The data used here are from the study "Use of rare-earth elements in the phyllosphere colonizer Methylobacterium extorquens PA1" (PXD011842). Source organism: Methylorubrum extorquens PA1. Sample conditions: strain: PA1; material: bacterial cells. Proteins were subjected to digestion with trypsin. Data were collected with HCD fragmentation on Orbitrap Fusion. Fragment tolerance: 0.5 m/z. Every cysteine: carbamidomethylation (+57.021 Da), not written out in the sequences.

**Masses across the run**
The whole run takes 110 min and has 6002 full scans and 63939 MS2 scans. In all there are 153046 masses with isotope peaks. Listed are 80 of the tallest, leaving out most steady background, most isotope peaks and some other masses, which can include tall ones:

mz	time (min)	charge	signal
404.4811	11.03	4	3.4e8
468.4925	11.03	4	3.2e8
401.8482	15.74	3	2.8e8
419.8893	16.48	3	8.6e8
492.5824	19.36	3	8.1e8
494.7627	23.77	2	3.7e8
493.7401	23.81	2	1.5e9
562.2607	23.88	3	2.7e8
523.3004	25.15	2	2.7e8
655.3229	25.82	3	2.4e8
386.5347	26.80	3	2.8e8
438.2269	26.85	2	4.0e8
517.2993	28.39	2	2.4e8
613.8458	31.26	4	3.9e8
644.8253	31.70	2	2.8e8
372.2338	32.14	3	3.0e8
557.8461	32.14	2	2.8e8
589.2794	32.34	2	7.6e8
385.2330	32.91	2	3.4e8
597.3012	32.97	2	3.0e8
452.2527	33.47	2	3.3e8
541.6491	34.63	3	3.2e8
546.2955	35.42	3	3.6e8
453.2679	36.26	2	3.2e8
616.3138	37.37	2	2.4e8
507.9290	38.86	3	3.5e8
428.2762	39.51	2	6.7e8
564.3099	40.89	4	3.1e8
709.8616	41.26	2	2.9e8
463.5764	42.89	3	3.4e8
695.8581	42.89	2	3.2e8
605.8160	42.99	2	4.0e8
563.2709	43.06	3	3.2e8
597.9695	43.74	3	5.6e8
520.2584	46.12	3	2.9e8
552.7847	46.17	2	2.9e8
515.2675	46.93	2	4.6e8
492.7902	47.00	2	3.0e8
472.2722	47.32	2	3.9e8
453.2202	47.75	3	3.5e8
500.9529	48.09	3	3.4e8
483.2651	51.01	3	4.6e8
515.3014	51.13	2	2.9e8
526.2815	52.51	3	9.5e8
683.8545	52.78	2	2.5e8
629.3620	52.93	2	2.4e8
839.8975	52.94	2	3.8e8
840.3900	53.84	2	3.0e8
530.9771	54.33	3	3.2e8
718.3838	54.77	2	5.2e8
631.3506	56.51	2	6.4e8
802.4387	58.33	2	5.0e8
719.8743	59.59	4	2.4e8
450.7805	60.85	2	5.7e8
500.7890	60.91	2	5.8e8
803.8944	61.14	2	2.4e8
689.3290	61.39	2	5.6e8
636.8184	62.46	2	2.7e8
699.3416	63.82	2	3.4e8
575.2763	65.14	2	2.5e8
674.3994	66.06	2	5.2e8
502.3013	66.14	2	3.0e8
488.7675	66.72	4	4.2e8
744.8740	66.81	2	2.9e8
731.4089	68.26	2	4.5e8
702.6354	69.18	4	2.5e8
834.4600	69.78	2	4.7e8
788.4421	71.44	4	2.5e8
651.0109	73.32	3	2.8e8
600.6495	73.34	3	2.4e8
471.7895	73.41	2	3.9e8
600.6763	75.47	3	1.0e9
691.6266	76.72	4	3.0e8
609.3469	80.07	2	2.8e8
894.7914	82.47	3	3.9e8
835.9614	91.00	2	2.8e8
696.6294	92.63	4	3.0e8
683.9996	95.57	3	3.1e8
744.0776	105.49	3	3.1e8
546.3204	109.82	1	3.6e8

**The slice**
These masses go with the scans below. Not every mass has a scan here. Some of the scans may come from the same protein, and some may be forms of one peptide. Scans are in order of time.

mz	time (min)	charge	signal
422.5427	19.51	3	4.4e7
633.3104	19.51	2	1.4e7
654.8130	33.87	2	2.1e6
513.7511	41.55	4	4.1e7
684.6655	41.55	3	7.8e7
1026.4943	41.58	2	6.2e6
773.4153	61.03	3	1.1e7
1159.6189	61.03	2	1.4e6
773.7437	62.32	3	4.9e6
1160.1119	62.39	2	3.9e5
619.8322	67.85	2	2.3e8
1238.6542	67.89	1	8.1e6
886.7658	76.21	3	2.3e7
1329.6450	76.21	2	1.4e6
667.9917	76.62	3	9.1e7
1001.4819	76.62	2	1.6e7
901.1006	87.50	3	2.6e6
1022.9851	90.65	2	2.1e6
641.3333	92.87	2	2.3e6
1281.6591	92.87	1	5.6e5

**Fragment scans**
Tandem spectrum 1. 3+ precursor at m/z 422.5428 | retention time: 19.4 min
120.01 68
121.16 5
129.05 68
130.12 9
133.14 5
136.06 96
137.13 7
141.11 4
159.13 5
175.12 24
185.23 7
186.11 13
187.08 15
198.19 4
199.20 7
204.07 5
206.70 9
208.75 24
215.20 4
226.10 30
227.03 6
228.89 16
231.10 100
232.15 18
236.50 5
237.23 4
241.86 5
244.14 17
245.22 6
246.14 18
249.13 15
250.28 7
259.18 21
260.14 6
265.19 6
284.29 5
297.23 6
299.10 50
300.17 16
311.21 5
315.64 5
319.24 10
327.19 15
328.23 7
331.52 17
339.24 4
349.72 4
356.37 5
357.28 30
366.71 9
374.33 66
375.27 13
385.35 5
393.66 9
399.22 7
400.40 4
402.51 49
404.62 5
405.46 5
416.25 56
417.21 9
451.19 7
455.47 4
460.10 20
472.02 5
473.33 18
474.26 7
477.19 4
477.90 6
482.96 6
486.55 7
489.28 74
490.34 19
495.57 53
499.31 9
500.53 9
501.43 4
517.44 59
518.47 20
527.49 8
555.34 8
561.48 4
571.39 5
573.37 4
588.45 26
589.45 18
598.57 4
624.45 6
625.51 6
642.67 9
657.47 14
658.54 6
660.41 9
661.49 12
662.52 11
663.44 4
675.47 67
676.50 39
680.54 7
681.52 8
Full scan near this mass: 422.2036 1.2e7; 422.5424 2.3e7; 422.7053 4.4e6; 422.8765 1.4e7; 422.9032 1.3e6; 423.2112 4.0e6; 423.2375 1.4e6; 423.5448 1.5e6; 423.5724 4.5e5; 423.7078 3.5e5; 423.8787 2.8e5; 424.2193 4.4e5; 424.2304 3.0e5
Interpreted peaks:
* 120.01 = immonium F
* 246.14 = y2
* 249.13 = a2
* 259.18 = b2-H2O
* 374.33 = y3
* 375.27 = y3 M+1
* 402.51 = y7²⁺
* 460.10 = y8²⁺
* 489.28 = y4
* 490.34 = y4 M+1
* 495.57 = y9²⁺
* 588.45 = y5
* 660.41 = b6-H2O
* 675.47 = y6
Match: EFADKSVDQAR
Posterior probability: 0.99
Other candidates: none close

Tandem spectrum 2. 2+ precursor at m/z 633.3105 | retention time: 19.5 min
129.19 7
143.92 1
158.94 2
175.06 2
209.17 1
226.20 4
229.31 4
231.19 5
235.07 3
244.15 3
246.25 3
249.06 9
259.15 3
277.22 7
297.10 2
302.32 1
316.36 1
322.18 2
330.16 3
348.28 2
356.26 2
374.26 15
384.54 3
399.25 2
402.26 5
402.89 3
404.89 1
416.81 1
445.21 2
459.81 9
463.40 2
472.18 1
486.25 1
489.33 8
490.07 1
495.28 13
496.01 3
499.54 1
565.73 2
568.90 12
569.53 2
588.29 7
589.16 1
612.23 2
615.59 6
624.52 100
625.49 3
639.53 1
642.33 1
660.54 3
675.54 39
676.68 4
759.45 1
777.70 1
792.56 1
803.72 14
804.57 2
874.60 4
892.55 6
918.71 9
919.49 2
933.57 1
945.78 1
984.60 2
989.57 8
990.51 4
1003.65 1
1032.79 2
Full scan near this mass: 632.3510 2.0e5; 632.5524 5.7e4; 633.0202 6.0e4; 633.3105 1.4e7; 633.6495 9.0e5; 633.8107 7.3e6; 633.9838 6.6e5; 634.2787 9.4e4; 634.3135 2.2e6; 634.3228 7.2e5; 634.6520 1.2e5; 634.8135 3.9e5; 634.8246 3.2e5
The same neutral mass as scan 1, in a different charge state and at about the same time. Shared peaks include scan 1's y2, y3, y4, y5, y6, y7²⁺, y8²⁺ and y9²⁺.
Interpreted peaks:
* 175.06 = y1
* 229.31 = y2-NH3
* 246.25 = y2
* 249.06 = a2
* 259.15 = b2-H2O
* 277.22 = b2
* 330.16 = b3-H2O
* 356.26 = y3-H2O
* 374.26 = y3
* 402.26 = y7²⁺
* 445.21 = b4-H2O
* 459.81 = y8²⁺
* 463.40 = b4
* 489.33 = y4
* 495.28 = y9²⁺
* 568.90 = y10²⁺
* 588.29 = y5
* 589.16 = y5 M+1
* 624.52 = p-H2O²⁺
* 660.54 = b6-H2O
* 675.54 = y6
* 676.68 = y6 M+1
* 803.72 = y7
* 804.57 = y7 M+1
* 874.60 = b8-H2O
* 892.55 = b8
* 918.71 = y8
* 989.57 = y9
* 990.51 = y9 M+1
Match: EFADKSVDQAR
Posterior probability: 0.99
Other candidates: none close

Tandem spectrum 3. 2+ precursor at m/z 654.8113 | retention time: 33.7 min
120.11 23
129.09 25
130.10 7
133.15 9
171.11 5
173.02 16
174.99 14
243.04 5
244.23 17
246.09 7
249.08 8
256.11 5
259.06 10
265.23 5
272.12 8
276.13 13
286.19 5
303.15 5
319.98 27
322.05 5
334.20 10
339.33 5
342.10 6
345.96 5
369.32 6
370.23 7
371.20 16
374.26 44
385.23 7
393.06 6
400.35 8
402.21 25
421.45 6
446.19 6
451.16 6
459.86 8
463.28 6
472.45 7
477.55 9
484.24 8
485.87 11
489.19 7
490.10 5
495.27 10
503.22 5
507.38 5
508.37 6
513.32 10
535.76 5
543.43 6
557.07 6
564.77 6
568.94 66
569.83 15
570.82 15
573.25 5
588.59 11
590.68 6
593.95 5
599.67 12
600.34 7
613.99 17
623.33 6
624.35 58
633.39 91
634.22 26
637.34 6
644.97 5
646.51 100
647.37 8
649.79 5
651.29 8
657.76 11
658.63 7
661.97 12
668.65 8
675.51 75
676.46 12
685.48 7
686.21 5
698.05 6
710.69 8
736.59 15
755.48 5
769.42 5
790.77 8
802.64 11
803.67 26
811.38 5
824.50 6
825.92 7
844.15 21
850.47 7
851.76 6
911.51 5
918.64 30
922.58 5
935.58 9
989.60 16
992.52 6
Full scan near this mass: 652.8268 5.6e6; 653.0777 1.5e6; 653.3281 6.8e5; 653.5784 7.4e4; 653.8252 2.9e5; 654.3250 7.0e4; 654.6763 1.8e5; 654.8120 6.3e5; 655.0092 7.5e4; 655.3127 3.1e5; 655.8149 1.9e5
Against scan 1, the neutral mass is about 43.00 Da heavier. Shared peaks include that scan's y2, y3, y4, y5, y6 and y9²⁺.
Interpreted peaks:
* 120.11 = immonium F
* 173.02 = b1
* 174.99 = y1
* 246.09 = y2
* 319.98 = b2
* 374.26 = y3
* 489.19 = y4
* 495.27 = y9²⁺
* 568.94 = y10²⁺
* 588.59 = y5
* 675.51 = y6
* 676.46 = y6 M+1
* 803.67 = y7
* 918.64 = y8
* 935.58 = b8
* 989.60 = y9
Match: [+43.0058]-EFADKSVDQAR
Posterior probability: 0.90
Other candidates: none close

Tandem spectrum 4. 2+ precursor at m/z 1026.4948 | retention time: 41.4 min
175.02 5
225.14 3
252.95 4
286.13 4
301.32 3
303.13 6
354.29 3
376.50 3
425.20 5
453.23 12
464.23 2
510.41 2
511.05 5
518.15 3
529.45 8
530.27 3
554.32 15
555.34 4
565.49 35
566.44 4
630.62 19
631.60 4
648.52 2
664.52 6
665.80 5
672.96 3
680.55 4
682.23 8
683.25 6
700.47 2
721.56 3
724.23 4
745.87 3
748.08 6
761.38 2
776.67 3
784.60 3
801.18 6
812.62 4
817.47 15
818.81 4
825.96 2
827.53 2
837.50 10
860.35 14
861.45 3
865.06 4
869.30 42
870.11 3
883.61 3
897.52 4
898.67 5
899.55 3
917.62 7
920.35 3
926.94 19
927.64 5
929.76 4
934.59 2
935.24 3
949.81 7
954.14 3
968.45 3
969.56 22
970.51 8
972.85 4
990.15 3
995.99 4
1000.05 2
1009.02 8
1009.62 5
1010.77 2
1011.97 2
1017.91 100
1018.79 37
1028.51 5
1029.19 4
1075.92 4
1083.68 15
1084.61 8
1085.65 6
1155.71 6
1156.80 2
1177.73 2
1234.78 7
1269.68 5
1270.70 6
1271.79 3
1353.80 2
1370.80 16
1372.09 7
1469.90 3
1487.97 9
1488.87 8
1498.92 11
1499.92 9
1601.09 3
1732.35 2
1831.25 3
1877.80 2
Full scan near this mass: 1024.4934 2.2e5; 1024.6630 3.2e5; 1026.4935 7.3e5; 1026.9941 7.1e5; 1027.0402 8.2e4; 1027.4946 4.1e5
Interpreted peaks:
* 303.13 = y2
* 425.20 = a4
* 453.23 = b4
* 554.32 = b5
* 555.34 = b5 M+1
* 565.49 = y4
* 566.44 = y4 M+1
* 664.52 = b6-H2O
* 680.55 = y5
* 827.53 = y6
* 860.35 = y15-H2O²⁺
* 869.30 = y15²⁺
* 897.52 = b8
* 898.67 = y7
* 899.55 = y7 M+1
* 969.56 = y8
* 970.51 = y8 M+1
* 1017.91 = p-H2O²⁺
* 1083.68 = b10
* 1155.71 = y10
* 1156.80 = y10 M+1
* 1269.68 = y11
* 1353.80 = y12-NH3
* 1370.80 = y12
* 1469.90 = b14-H2O
* 1487.97 = b14
* 1488.87 = b14 M+1
* 1498.92 = y13
* 1499.92 = y13 M+1
Match: SLDHTKTNADAAFDYVQR
Posterior probability: 0.99
Other candidates: none close

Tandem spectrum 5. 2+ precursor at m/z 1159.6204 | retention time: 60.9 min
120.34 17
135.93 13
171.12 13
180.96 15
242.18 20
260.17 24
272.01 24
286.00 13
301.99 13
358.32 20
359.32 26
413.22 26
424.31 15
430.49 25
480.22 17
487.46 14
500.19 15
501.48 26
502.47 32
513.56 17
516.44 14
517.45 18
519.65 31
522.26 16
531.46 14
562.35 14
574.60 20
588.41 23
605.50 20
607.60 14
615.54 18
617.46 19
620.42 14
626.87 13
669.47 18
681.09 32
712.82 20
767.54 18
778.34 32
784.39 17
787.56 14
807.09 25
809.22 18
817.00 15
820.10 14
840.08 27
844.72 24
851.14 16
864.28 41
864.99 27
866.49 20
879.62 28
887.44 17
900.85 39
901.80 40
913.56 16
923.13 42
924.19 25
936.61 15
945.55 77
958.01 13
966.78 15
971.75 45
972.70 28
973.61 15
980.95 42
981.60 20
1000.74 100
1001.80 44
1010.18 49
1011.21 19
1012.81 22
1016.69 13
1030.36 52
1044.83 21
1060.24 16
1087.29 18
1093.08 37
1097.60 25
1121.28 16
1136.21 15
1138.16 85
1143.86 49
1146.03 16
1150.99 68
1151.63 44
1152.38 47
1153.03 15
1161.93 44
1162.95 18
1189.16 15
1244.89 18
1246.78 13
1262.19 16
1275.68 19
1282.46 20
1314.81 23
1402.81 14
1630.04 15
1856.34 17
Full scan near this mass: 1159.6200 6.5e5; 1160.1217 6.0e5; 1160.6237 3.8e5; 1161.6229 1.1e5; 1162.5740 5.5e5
Interpreted peaks:
* 171.12 = b2-H2O
* 242.18 = y2-H2O
* 260.17 = y2
* 359.32 = y3
* 413.22 = y4-NH3
* 430.49 = y4
* 501.48 = y5
* 615.54 = y6
* 1030.36 = b20²⁺
* 1044.83 = y10
* 1143.86 = y11
* 1150.99 = p-H2O²⁺
* 1244.89 = y12
* 1314.81 = y13-NH3
* 1402.81 = y14 or b13
Match: TSEQLRNSASTVQSTLNAAVLK
Posterior probability: 0.99
Other candidates: none close

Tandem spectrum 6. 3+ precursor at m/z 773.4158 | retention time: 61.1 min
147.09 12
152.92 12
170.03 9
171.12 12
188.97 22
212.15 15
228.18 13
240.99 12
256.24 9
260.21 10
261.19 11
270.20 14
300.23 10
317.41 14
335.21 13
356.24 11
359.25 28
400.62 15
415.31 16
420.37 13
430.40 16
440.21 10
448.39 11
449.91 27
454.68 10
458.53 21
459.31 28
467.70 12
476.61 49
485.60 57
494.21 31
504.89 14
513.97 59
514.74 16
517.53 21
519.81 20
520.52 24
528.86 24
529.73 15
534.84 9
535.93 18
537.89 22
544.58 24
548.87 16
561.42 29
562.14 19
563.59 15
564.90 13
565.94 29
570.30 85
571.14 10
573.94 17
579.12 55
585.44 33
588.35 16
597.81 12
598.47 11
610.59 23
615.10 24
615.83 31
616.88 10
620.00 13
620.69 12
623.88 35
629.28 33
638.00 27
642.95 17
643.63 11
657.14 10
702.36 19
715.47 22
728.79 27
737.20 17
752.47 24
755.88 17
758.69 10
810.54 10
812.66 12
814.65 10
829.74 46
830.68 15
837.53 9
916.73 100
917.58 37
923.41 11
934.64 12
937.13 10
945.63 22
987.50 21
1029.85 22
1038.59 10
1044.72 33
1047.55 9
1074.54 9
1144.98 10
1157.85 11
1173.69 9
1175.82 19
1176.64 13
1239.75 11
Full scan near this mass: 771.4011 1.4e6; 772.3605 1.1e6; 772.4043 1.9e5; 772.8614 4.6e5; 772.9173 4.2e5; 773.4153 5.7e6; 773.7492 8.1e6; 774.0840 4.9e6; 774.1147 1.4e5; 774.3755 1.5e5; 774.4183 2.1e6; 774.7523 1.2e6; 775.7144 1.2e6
The same neutral mass as scan 5, in a different charge state and at about the same time. Recurring here: that scan's y2, y4, y6 and y10.
Interpreted peaks:
* 260.21 = y2
* 430.40 = y4
* 615.83 = y6
* 616.88 = y6 M+1
* 629.28 = b12-H2O²⁺
* 638.00 = b12²⁺
* 715.47 = b6
* 728.79 = y7
* 812.66 = y8-NH3 or b7-NH3
* 829.74 = y8
* 830.68 = y8 M+1
* 916.73 = y9 or b8
* 1044.72 = y10
* 1175.82 = b11
* 1176.64 = b11 M+1
Match: TSEQLRNSASTVQSTLNAAVLK
Posterior probability: 0.99
Other candidates: none close

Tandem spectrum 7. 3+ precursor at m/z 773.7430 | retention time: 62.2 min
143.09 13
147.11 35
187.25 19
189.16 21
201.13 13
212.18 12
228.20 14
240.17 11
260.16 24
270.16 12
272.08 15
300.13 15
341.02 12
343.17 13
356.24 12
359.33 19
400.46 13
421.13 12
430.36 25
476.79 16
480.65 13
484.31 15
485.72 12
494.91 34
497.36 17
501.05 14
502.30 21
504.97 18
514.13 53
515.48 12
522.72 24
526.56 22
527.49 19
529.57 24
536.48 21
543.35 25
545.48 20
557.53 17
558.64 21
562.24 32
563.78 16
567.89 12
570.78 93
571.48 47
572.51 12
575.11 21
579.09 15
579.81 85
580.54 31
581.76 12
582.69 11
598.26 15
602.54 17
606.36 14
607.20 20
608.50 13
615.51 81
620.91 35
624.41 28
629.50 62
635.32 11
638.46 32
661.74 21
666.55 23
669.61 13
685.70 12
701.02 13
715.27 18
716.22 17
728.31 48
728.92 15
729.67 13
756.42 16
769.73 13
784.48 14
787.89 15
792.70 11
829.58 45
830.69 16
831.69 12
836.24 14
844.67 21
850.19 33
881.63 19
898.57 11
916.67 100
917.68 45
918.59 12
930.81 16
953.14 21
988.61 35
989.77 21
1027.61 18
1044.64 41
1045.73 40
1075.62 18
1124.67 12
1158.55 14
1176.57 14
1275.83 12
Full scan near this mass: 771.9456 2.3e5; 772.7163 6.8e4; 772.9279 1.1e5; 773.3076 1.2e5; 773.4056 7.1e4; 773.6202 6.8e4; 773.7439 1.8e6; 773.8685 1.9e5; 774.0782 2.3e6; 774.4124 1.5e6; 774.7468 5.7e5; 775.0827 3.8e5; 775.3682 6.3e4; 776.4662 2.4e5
Compared with scan 5, this peptide measures about 0.98 Da heavier. Shared peaks include scan 5's y2, y3, y4, y6 and y10.
Interpreted peaks:
* 147.11 = y1
* 189.16 = b2
* 260.16 = y2
* 300.13 = b3-H2O
* 359.33 = y3
* 430.36 = y4
* 494.91 = b9²⁺
* 579.81 = b11-H2O²⁺
* 615.51 = y6
* 629.50 = b12-H2O²⁺
* 638.46 = b12²⁺
* 666.55 = y13²⁺
* 728.31 = y7
* 829.58 = y8
* 830.69 = y8 M+1
* 898.57 = y9-H2O
* 916.67 = y9
* 917.68 = y9 M+1
* 988.61 = b9
* 989.77 = b9 M+1
* 1027.61 = y10-NH3
* 1044.64 = y10
* 1075.62 = b10
* 1176.57 = b11
Match: TSEQLRN[+0.9840]SASTVQSTLNAAVLK
Posterior probability: 0.80
Other candidates: TSEQ[+0.9840]LRNSASTVQSTLNAAVLK, probability 0.15

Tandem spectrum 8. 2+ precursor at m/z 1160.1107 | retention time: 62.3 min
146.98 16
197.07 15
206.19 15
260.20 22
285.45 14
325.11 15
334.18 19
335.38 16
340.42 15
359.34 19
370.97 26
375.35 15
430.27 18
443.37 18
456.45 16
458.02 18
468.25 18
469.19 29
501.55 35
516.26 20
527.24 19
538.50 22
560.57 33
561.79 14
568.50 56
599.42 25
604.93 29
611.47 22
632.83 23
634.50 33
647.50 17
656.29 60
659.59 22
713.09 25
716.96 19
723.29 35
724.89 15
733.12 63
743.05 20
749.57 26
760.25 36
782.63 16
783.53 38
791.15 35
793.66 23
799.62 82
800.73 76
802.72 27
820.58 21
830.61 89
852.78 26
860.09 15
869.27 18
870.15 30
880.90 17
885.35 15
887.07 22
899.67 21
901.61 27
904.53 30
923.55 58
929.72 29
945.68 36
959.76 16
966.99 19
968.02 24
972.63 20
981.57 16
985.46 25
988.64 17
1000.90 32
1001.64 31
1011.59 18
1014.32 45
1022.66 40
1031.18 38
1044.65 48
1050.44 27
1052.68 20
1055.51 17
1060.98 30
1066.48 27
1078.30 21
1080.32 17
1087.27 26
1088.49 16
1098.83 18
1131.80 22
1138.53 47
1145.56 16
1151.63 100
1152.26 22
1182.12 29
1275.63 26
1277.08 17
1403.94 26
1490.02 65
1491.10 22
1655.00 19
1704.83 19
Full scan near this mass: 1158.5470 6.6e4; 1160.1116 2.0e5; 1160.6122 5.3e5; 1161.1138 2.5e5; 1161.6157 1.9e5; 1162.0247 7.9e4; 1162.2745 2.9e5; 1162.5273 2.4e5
Against scan 5, this peptide measures about 0.98 Da heavier. The peaks in common include scan 5's y2, y3, y4, y5 and y10.
Interpreted peaks:
* 260.20 = y2
* 359.34 = y3
* 430.27 = y4
* 501.55 = y5
* 830.61 = b7
* 899.67 = b8-H2O or y9-NH3
* 945.68 = b18²⁺
* 988.64 = b9
* 1001.64 = y19²⁺
* 1044.65 = y10
* 1066.48 = y20²⁺
* 1275.63 = b12
* 1403.94 = b13
* 1490.02 = y15
* 1491.10 = y15 M+1
* 1704.83 = b16
Match: TSEQLRN[+0.9840]SASTVQSTLNAAVLK
Posterior probability: 0.90
Other candidates: TSEQ[+0.9840]LRNSASTVQSTLNAAVLK, probability 0.05

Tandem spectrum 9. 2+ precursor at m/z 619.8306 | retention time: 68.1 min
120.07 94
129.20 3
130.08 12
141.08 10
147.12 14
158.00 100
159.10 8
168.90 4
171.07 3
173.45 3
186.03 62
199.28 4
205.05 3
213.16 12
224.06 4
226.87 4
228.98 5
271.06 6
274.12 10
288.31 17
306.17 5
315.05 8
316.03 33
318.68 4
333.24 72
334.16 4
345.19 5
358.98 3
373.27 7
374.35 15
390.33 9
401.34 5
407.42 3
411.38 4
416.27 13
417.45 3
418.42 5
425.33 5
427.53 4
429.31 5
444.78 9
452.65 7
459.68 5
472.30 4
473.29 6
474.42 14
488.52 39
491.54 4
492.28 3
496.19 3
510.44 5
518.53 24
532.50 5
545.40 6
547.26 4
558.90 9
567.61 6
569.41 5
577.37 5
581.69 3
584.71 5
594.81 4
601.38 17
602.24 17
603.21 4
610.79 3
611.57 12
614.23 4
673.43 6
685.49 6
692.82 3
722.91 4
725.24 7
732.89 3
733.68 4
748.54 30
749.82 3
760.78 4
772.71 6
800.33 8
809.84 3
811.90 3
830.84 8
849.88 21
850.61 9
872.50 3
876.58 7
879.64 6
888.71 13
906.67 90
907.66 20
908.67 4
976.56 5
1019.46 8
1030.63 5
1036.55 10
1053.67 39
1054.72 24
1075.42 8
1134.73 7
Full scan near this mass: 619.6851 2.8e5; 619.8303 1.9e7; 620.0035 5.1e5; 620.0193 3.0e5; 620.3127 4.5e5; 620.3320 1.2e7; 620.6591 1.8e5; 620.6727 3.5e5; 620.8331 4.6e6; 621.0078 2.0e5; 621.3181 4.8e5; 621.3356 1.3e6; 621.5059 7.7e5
Interpreted peaks:
* 120.07 = immonium F
* 129.20 = y1-H2O
* 130.08 = y1-NH3
* 147.12 = y1
* 158.00 = a2
* 186.03 = b2
* 315.05 = b3-H2O
* 333.24 = b3
* 373.27 = b4-NH3
* 374.35 = y4
* 390.33 = b4
* 473.29 = b5-H2O
* 474.42 = b5-NH3
* 488.52 = y5
* 518.53 = y10-H2O²⁺
* 601.38 = y6
* 748.54 = y7
* 888.71 = y9-H2O
* 906.67 = y9
* 907.66 = y9 M+1
* 976.56 = b10-NH3
* 1036.55 = y10-NH3
* 1053.67 = y10
* 1054.72 = y10 M+1
Match: NAFGTFLNGAVK
Posterior probability: 0.99
Other candidates: none close

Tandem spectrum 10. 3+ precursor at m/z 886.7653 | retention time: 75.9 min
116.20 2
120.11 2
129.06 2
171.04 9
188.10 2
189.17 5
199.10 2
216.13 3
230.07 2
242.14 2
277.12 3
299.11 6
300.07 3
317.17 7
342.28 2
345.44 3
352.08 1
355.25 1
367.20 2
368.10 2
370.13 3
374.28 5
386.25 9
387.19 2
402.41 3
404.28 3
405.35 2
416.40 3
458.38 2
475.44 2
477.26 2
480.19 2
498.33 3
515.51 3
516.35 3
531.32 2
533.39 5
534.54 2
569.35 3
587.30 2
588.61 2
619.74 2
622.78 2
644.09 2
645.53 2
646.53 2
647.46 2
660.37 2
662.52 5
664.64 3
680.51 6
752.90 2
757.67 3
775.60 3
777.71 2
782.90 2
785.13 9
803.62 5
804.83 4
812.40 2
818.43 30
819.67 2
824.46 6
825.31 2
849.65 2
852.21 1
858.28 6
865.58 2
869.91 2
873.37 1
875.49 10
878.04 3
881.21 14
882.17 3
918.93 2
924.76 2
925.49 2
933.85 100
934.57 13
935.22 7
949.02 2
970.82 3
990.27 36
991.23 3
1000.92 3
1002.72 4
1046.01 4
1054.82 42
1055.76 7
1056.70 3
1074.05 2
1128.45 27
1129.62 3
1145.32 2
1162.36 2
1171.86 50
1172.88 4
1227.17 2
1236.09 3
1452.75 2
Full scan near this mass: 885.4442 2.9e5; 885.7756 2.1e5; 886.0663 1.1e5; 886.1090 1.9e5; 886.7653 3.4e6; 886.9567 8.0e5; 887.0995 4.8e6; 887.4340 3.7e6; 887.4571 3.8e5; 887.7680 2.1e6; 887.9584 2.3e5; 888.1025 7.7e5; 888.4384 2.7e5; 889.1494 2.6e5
Relative to scan 2, the neutral mass is about 1392.67 Da heavier. Shared peaks include scan 2's y3, y7 and y7²⁺.
Interpreted peaks:
* 120.11 = immonium F
* 171.04 = b2-H2O
* 189.17 = b2
* 299.11 = b3-H2O
* 317.17 = b3
* 374.28 = y3
* 386.25 = b4-H2O
* 387.19 = b4-H2O M+1
* 402.41 = y7²⁺
* 404.28 = b4
* 533.39 = b5-H2O
* 534.54 = b5-H2O M+1
* 680.51 = b6
* 785.13 = y13²⁺
* 803.62 = y7
* 818.43 = y21-H2O³⁺
* 849.65 = y14²⁺
* 881.21 = p-H2O³⁺
* 933.85 = y16²⁺
* 990.27 = y17²⁺
* 1054.82 = y18²⁺
* 1128.45 = y19²⁺
* 1171.86 = y20²⁺
Match: STQSFEIPAEFREFADKSVDQAR
Posterior probability: 0.99
Other candidates: none close

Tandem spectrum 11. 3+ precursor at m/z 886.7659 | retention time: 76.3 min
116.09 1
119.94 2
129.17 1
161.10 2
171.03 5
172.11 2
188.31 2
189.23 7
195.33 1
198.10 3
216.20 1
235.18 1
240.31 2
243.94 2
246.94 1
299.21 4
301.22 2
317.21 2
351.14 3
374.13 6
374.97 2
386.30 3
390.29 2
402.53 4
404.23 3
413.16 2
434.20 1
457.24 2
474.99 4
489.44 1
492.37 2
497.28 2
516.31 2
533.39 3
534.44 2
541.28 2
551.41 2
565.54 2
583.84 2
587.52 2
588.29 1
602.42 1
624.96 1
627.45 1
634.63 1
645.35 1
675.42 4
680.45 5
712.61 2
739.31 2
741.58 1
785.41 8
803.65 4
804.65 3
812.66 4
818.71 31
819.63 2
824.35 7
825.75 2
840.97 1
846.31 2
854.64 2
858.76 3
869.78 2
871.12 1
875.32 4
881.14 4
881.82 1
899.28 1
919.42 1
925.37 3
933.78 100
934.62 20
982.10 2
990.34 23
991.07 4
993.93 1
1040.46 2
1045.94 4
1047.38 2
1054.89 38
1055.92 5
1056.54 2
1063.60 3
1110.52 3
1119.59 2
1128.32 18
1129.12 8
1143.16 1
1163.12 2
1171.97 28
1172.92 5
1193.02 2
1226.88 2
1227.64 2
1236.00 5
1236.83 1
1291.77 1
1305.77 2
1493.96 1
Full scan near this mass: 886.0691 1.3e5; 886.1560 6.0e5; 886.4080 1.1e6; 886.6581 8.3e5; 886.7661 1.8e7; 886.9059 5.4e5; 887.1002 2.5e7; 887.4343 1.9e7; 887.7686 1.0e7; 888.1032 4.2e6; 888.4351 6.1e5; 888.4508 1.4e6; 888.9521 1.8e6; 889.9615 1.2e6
The same precursor as scan 10 and at about the same time. Shared peaks include that scan's b6, y7, y7²⁺, y16²⁺, y17²⁺, y18²⁺, y19²⁺ and y20²⁺.
Interpreted peaks:
* 189.23 = b2
* 299.21 = b3-H2O
* 317.21 = b3
* 386.30 = b4-H2O
* 402.53 = y7²⁺
* 404.23 = b4
* 533.39 = b5-H2O
* 551.41 = b5
* 675.42 = y6
* 680.45 = b6
* 803.65 = y7
* 804.65 = y7 M+1
* 933.78 = y16²⁺
* 990.34 = y17²⁺
* 1054.89 = y18²⁺
* 1128.32 = y19²⁺
* 1171.97 = y20²⁺
* 1236.00 = y21²⁺
Match: STQSFEIPAEFREFADKSVDQAR
Posterior probability: 0.99
Other candidates: none close

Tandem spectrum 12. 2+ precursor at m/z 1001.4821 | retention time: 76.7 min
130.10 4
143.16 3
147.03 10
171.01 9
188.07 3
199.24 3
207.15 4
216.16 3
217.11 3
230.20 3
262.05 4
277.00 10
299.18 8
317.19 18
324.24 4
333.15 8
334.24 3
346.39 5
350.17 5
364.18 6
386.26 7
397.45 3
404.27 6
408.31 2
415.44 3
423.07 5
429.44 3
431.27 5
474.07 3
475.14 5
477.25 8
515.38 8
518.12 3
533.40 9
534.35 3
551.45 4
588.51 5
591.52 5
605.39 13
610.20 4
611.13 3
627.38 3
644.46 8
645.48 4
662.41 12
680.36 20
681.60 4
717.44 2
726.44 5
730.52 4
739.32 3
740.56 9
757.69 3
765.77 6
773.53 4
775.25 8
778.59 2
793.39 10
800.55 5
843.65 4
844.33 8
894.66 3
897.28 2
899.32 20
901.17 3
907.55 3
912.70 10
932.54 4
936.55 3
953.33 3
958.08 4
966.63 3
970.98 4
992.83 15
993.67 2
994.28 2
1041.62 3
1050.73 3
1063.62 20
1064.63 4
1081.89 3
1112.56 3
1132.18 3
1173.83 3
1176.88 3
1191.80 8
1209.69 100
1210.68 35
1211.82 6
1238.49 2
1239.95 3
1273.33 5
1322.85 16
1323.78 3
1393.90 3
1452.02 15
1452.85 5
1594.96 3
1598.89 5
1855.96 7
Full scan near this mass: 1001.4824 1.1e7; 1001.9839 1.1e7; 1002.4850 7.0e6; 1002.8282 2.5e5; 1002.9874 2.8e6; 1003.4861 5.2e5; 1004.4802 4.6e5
Relative to scan 10, this peptide measures about 656.32 Da lighter. Recurring here: scan 10's b3, b4 and b6. Moved by the same mass, divided by the ion's charge: that scan's y7 to 147.03 (y1 here), y16²⁺ to 605.39 (y10²⁺ here), y18²⁺ to 726.44 (y12²⁺ here), y20²⁺ to 843.65 (y14²⁺ here).
Interpreted peaks:
* 130.10 = y1-NH3
* 147.03 = y1
* 171.01 = b2-H2O
* 262.05 = y2
* 299.18 = b3-H2O
* 317.19 = b3
* 333.15 = y3
* 386.26 = b4-H2O
* 404.27 = b4
* 533.40 = b5-H2O
* 551.45 = b5
* 605.39 = y10²⁺
* 662.41 = b6-H2O
* 680.36 = b6
* 726.44 = y12²⁺
* 793.39 = b7
* 843.65 = y14²⁺
* 894.66 = y7-H2O
* 907.55 = y15²⁺
* 912.70 = y7
* 958.08 = y16²⁺
* 992.83 = p-H2O²⁺
* 1041.62 = y8
* 1112.56 = y9
* 1191.80 = y10-H2O
* 1209.69 = y10
* 1210.68 = y10 M+1
* 1322.85 = y11
* 1323.78 = y11 M+1
* 1393.90 = b12
* 1452.02 = y12
* 1452.85 = y12 M+1
* 1598.89 = y13
* 1855.96 = b16
Match: STQSFEIPAEFREFADK
Posterior probability: 0.99
Other candidates: none close

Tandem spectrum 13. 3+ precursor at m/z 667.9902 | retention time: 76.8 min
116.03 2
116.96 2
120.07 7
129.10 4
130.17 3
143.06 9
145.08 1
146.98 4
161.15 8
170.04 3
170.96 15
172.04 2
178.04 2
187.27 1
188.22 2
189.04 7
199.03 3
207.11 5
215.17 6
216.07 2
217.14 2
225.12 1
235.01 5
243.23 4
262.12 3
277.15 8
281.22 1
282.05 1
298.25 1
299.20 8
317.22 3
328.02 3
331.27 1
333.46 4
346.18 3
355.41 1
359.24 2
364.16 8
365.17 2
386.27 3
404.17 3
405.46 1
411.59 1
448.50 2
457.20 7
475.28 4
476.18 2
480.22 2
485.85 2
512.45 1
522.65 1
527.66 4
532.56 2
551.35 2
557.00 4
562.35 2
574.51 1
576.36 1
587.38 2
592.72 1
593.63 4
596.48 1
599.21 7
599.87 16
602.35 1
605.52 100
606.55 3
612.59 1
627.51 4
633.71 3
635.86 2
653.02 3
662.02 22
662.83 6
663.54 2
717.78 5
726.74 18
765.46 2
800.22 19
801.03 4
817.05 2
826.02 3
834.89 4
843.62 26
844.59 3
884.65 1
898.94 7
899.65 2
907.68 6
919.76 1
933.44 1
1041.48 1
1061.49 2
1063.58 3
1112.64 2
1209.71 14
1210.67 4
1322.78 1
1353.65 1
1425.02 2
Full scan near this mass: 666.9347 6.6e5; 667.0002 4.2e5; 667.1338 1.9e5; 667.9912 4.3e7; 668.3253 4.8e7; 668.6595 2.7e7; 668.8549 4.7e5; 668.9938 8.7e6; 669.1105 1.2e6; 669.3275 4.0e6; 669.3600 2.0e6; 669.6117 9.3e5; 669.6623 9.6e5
The same neutral mass as scan 12, at another charge and at about the same time. The peaks in common include scan 12's b5, y1, y2, y9, y10, y12²⁺, y14²⁺ and y15²⁺.
Interpreted peaks:
* 120.07 = immonium F
* 129.10 = y1-H2O
* 146.98 = y1
* 161.15 = a2
* 170.96 = b2-H2O
* 189.04 = b2
* 262.12 = y2
* 299.20 = b3-H2O
* 317.22 = b3
* 404.17 = b4
* 551.35 = b5
* 605.52 = y10²⁺ or y15³⁺
* 726.74 = y12²⁺
* 800.22 = y13²⁺
* 843.62 = y14²⁺
* 907.68 = y15²⁺
* 1112.64 = y9
* 1209.71 = y10
* 1210.67 = y10 M+1
Match: STQSFEIPAEFREFADK
Posterior probability: 0.99
Other candidates: none close

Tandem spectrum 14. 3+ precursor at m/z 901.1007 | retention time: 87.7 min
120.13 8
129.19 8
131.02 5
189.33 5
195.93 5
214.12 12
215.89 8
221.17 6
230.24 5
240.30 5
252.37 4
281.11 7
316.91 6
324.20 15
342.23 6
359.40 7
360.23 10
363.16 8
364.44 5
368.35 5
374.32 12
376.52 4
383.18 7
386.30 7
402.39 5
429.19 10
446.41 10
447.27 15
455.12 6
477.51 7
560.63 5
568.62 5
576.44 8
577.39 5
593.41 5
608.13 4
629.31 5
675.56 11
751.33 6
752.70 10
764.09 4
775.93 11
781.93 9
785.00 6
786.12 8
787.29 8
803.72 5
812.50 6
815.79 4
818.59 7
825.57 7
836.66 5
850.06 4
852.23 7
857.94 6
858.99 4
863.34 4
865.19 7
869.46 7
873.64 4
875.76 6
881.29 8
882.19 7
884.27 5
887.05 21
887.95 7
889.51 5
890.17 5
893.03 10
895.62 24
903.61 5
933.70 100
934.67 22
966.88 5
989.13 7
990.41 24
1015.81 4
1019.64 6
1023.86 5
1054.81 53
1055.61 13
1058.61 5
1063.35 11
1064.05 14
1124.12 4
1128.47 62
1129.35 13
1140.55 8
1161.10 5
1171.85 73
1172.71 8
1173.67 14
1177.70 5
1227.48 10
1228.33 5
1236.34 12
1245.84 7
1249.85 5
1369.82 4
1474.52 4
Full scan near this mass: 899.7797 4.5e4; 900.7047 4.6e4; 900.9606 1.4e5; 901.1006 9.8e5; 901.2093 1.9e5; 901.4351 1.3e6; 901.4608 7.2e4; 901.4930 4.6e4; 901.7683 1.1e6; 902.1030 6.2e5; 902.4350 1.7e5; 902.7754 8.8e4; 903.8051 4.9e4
Against scan 11, this peptide measures about 43.00 Da heavier. The peaks in common include scan 11's y6, y16²⁺, y17²⁺, y18²⁺, y19²⁺ and y20²⁺. Moved by the same mass: that scan's b3 to 360.23, b4 to 447.27.
Interpreted peaks:
* 120.13 = immonium F
* 214.12 = b2-H2O
* 342.23 = b3-H2O
* 360.23 = b3
* 374.32 = y3
* 429.19 = b4-H2O
* 447.27 = b4
* 675.56 = y6
* 752.70 = y19³⁺
* 785.00 = y13²⁺
* 933.70 = y16²⁺
* 990.41 = y17²⁺
* 1054.81 = y18²⁺
* 1128.47 = y19²⁺
* 1171.85 = y20²⁺
Match: [+43.0058]-STQSFEIPAEFREFADKSVDQAR
Posterior probability: 0.85
Other candidates: none close

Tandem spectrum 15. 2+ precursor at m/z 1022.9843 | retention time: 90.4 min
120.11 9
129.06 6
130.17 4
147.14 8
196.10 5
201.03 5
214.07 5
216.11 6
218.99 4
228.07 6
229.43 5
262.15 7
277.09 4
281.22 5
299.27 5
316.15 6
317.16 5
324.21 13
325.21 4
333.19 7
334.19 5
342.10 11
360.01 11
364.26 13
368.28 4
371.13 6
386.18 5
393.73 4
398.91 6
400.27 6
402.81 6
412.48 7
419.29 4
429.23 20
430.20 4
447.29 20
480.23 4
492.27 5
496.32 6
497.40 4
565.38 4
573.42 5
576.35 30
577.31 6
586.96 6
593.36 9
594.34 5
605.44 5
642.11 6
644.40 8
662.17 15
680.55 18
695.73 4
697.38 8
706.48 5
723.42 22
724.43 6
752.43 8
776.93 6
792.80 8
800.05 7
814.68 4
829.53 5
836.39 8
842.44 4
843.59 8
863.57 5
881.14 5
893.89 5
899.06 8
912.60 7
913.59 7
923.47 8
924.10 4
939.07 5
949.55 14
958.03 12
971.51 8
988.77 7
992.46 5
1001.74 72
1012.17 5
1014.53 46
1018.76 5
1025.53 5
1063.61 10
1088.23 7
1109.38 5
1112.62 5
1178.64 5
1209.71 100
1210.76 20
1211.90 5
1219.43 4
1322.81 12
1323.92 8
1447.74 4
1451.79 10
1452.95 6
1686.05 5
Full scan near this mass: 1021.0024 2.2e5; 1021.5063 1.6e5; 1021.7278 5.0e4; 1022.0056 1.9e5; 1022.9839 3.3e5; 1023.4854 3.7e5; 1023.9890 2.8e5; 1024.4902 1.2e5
Against scan 12, this peptide measures about 43.00 Da heavier. Recurring here: that scan's y7, y9, y10, y10²⁺, y11, y12, y14²⁺ and y16²⁺. Moved by the same mass: scan 12's b4 to 447.29, b5 to 594.34, b6 to 723.42, b7 to 836.39.
Interpreted peaks:
* 120.11 = immonium F
* 147.14 = y1
* 262.15 = y2
* 316.15 = y3-NH3
* 333.19 = y3
* 342.10 = b3-H2O
* 419.29 = a4
* 429.23 = b4-H2O
* 447.29 = b4
* 480.23 = y4
* 576.35 = b5-H2O
* 594.34 = b5
* 605.44 = y10²⁺
* 662.17 = y11²⁺
* 706.48 = b6-NH3
* 723.42 = b6
* 724.43 = b6 M+1
* 800.05 = y13²⁺
* 836.39 = b7
* 843.59 = y14²⁺
* 912.60 = y7
* 958.03 = y16²⁺
* 1112.62 = y9
* 1209.71 = y10
* 1210.76 = y10 M+1
* 1322.81 = y11
* 1323.92 = y11 M+1
* 1451.79 = y12
* 1452.95 = y12 M+1
* 1686.05 = y14
Match: [+43.0058]-STQSFEIPAEFREFADK
Posterior probability: 0.90
Other candidates: none close

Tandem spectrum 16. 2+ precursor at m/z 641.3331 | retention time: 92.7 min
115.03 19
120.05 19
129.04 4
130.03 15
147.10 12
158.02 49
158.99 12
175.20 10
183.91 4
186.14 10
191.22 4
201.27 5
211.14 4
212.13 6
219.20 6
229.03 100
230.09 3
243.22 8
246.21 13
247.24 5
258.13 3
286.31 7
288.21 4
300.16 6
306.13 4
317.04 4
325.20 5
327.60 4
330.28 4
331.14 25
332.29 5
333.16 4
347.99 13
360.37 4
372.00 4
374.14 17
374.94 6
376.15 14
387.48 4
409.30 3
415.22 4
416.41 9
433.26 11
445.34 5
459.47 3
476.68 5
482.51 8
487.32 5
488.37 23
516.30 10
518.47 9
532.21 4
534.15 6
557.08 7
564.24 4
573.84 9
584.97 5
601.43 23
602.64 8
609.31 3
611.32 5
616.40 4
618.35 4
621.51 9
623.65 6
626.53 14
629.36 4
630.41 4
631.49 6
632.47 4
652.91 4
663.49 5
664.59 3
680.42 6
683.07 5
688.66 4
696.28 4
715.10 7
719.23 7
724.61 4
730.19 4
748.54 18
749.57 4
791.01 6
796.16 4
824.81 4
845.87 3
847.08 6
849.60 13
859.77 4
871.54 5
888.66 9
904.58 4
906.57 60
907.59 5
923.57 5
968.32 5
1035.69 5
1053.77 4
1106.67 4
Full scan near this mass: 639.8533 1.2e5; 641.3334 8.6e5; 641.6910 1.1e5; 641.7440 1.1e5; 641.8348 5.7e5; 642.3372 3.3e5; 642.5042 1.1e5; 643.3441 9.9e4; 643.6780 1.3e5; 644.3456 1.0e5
Compared with scan 9, the neutral mass is about 43.00 Da heavier. Recurring here: scan 9's y1, y4, y5, y6, y7 and y9. Moved by the same mass: scan 9's b2 to 229.03, b3 to 376.15, b4 to 433.26.
Interpreted peaks:
* 120.05 = immonium F
* 130.03 = a1
* 147.10 = y1
* 158.02 = b1
* 201.27 = a2
* 211.14 = b2-H2O
* 212.13 = b2-NH3
* 229.03 = b2
* 246.21 = y2
* 374.14 = y4
* 376.15 = b3
* 415.22 = b4-H2O
* 416.41 = y8-H2O²⁺ or b4-NH3
* 433.26 = b4
* 488.37 = y5
* 516.30 = b5-H2O
* 518.47 = y10-H2O²⁺
* 534.15 = b5
* 601.43 = y6
* 748.54 = y7
* 749.57 = y7 M+1
* 849.60 = y8
* 906.57 = y9
* 907.59 = y9 M+1
* 1035.69 = y10-H2O
* 1106.67 = y11-H2O
Match: [+43.0058]-NAFGTFLNGAVK
Posterior probability: 0.85
Other candidates: none close

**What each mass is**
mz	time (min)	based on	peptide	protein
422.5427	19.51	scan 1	EFADKSVDQAR	Phasin (A0AAX3WLM2)
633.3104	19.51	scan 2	EFADKSVDQAR	Phasin (A0AAX3WLM2)
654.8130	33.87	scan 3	[+43.0058]-EFADKSVDQAR	Phasin (A0AAX3WLM2)
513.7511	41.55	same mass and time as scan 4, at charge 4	SLDHTKTNADAAFDYVQR	Phasin (A0AAX3WLM2)
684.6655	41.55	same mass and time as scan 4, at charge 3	SLDHTKTNADAAFDYVQR	Phasin (A0AAX3WLM2)
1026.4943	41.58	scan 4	SLDHTKTNADAAFDYVQR	Phasin (A0AAX3WLM2)
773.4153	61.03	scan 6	TSEQLRNSASTVQSTLNAAVLK	Phasin (A0AAX3WLM2)
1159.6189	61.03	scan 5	TSEQLRNSASTVQSTLNAAVLK	Phasin (A0AAX3WLM2)
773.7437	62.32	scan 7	TSEQLRN[+0.9840]SASTVQSTLNAAVLK (site uncertain)	Phasin (A0AAX3WLM2)
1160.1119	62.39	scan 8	TSEQLRN[+0.9840]SASTVQSTLNAAVLK (site uncertain)	Phasin (A0AAX3WLM2)
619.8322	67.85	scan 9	NAFGTFLNGAVK	Phasin (A0AAX3WLM2)
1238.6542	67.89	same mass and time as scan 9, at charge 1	NAFGTFLNGAVK	Phasin (A0AAX3WLM2)
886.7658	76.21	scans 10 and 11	STQSFEIPAEFREFADKSVDQAR	Phasin (A0AAX3WLM2)
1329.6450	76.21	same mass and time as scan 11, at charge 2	STQSFEIPAEFREFADKSVDQAR	Phasin (A0AAX3WLM2)
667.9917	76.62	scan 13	STQSFEIPAEFREFADK	Phasin (A0AAX3WLM2)
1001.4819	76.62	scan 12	STQSFEIPAEFREFADK	Phasin (A0AAX3WLM2)
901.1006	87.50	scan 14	[+43.0058]-STQSFEIPAEFREFADKSVDQAR	Phasin (A0AAX3WLM2)
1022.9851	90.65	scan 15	[+43.0058]-STQSFEIPAEFREFADK	Phasin (A0AAX3WLM2)
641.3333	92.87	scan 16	[+43.0058]-NAFGTFLNGAVK	Phasin (A0AAX3WLM2)
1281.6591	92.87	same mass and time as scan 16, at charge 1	[+43.0058]-NAFGTFLNGAVK	Phasin (A0AAX3WLM2)

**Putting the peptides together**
- Scans 1, 2, 3, 4, 5, 6, 7, 8, 9, 10, 11, 12, 13, 14, 15 and 16: 6 peptides of Phasin (KEC54_12575, A0AAX3WLM2, Methylorubrum extorquens). These scans cover residues 2-76 of its 118 residues.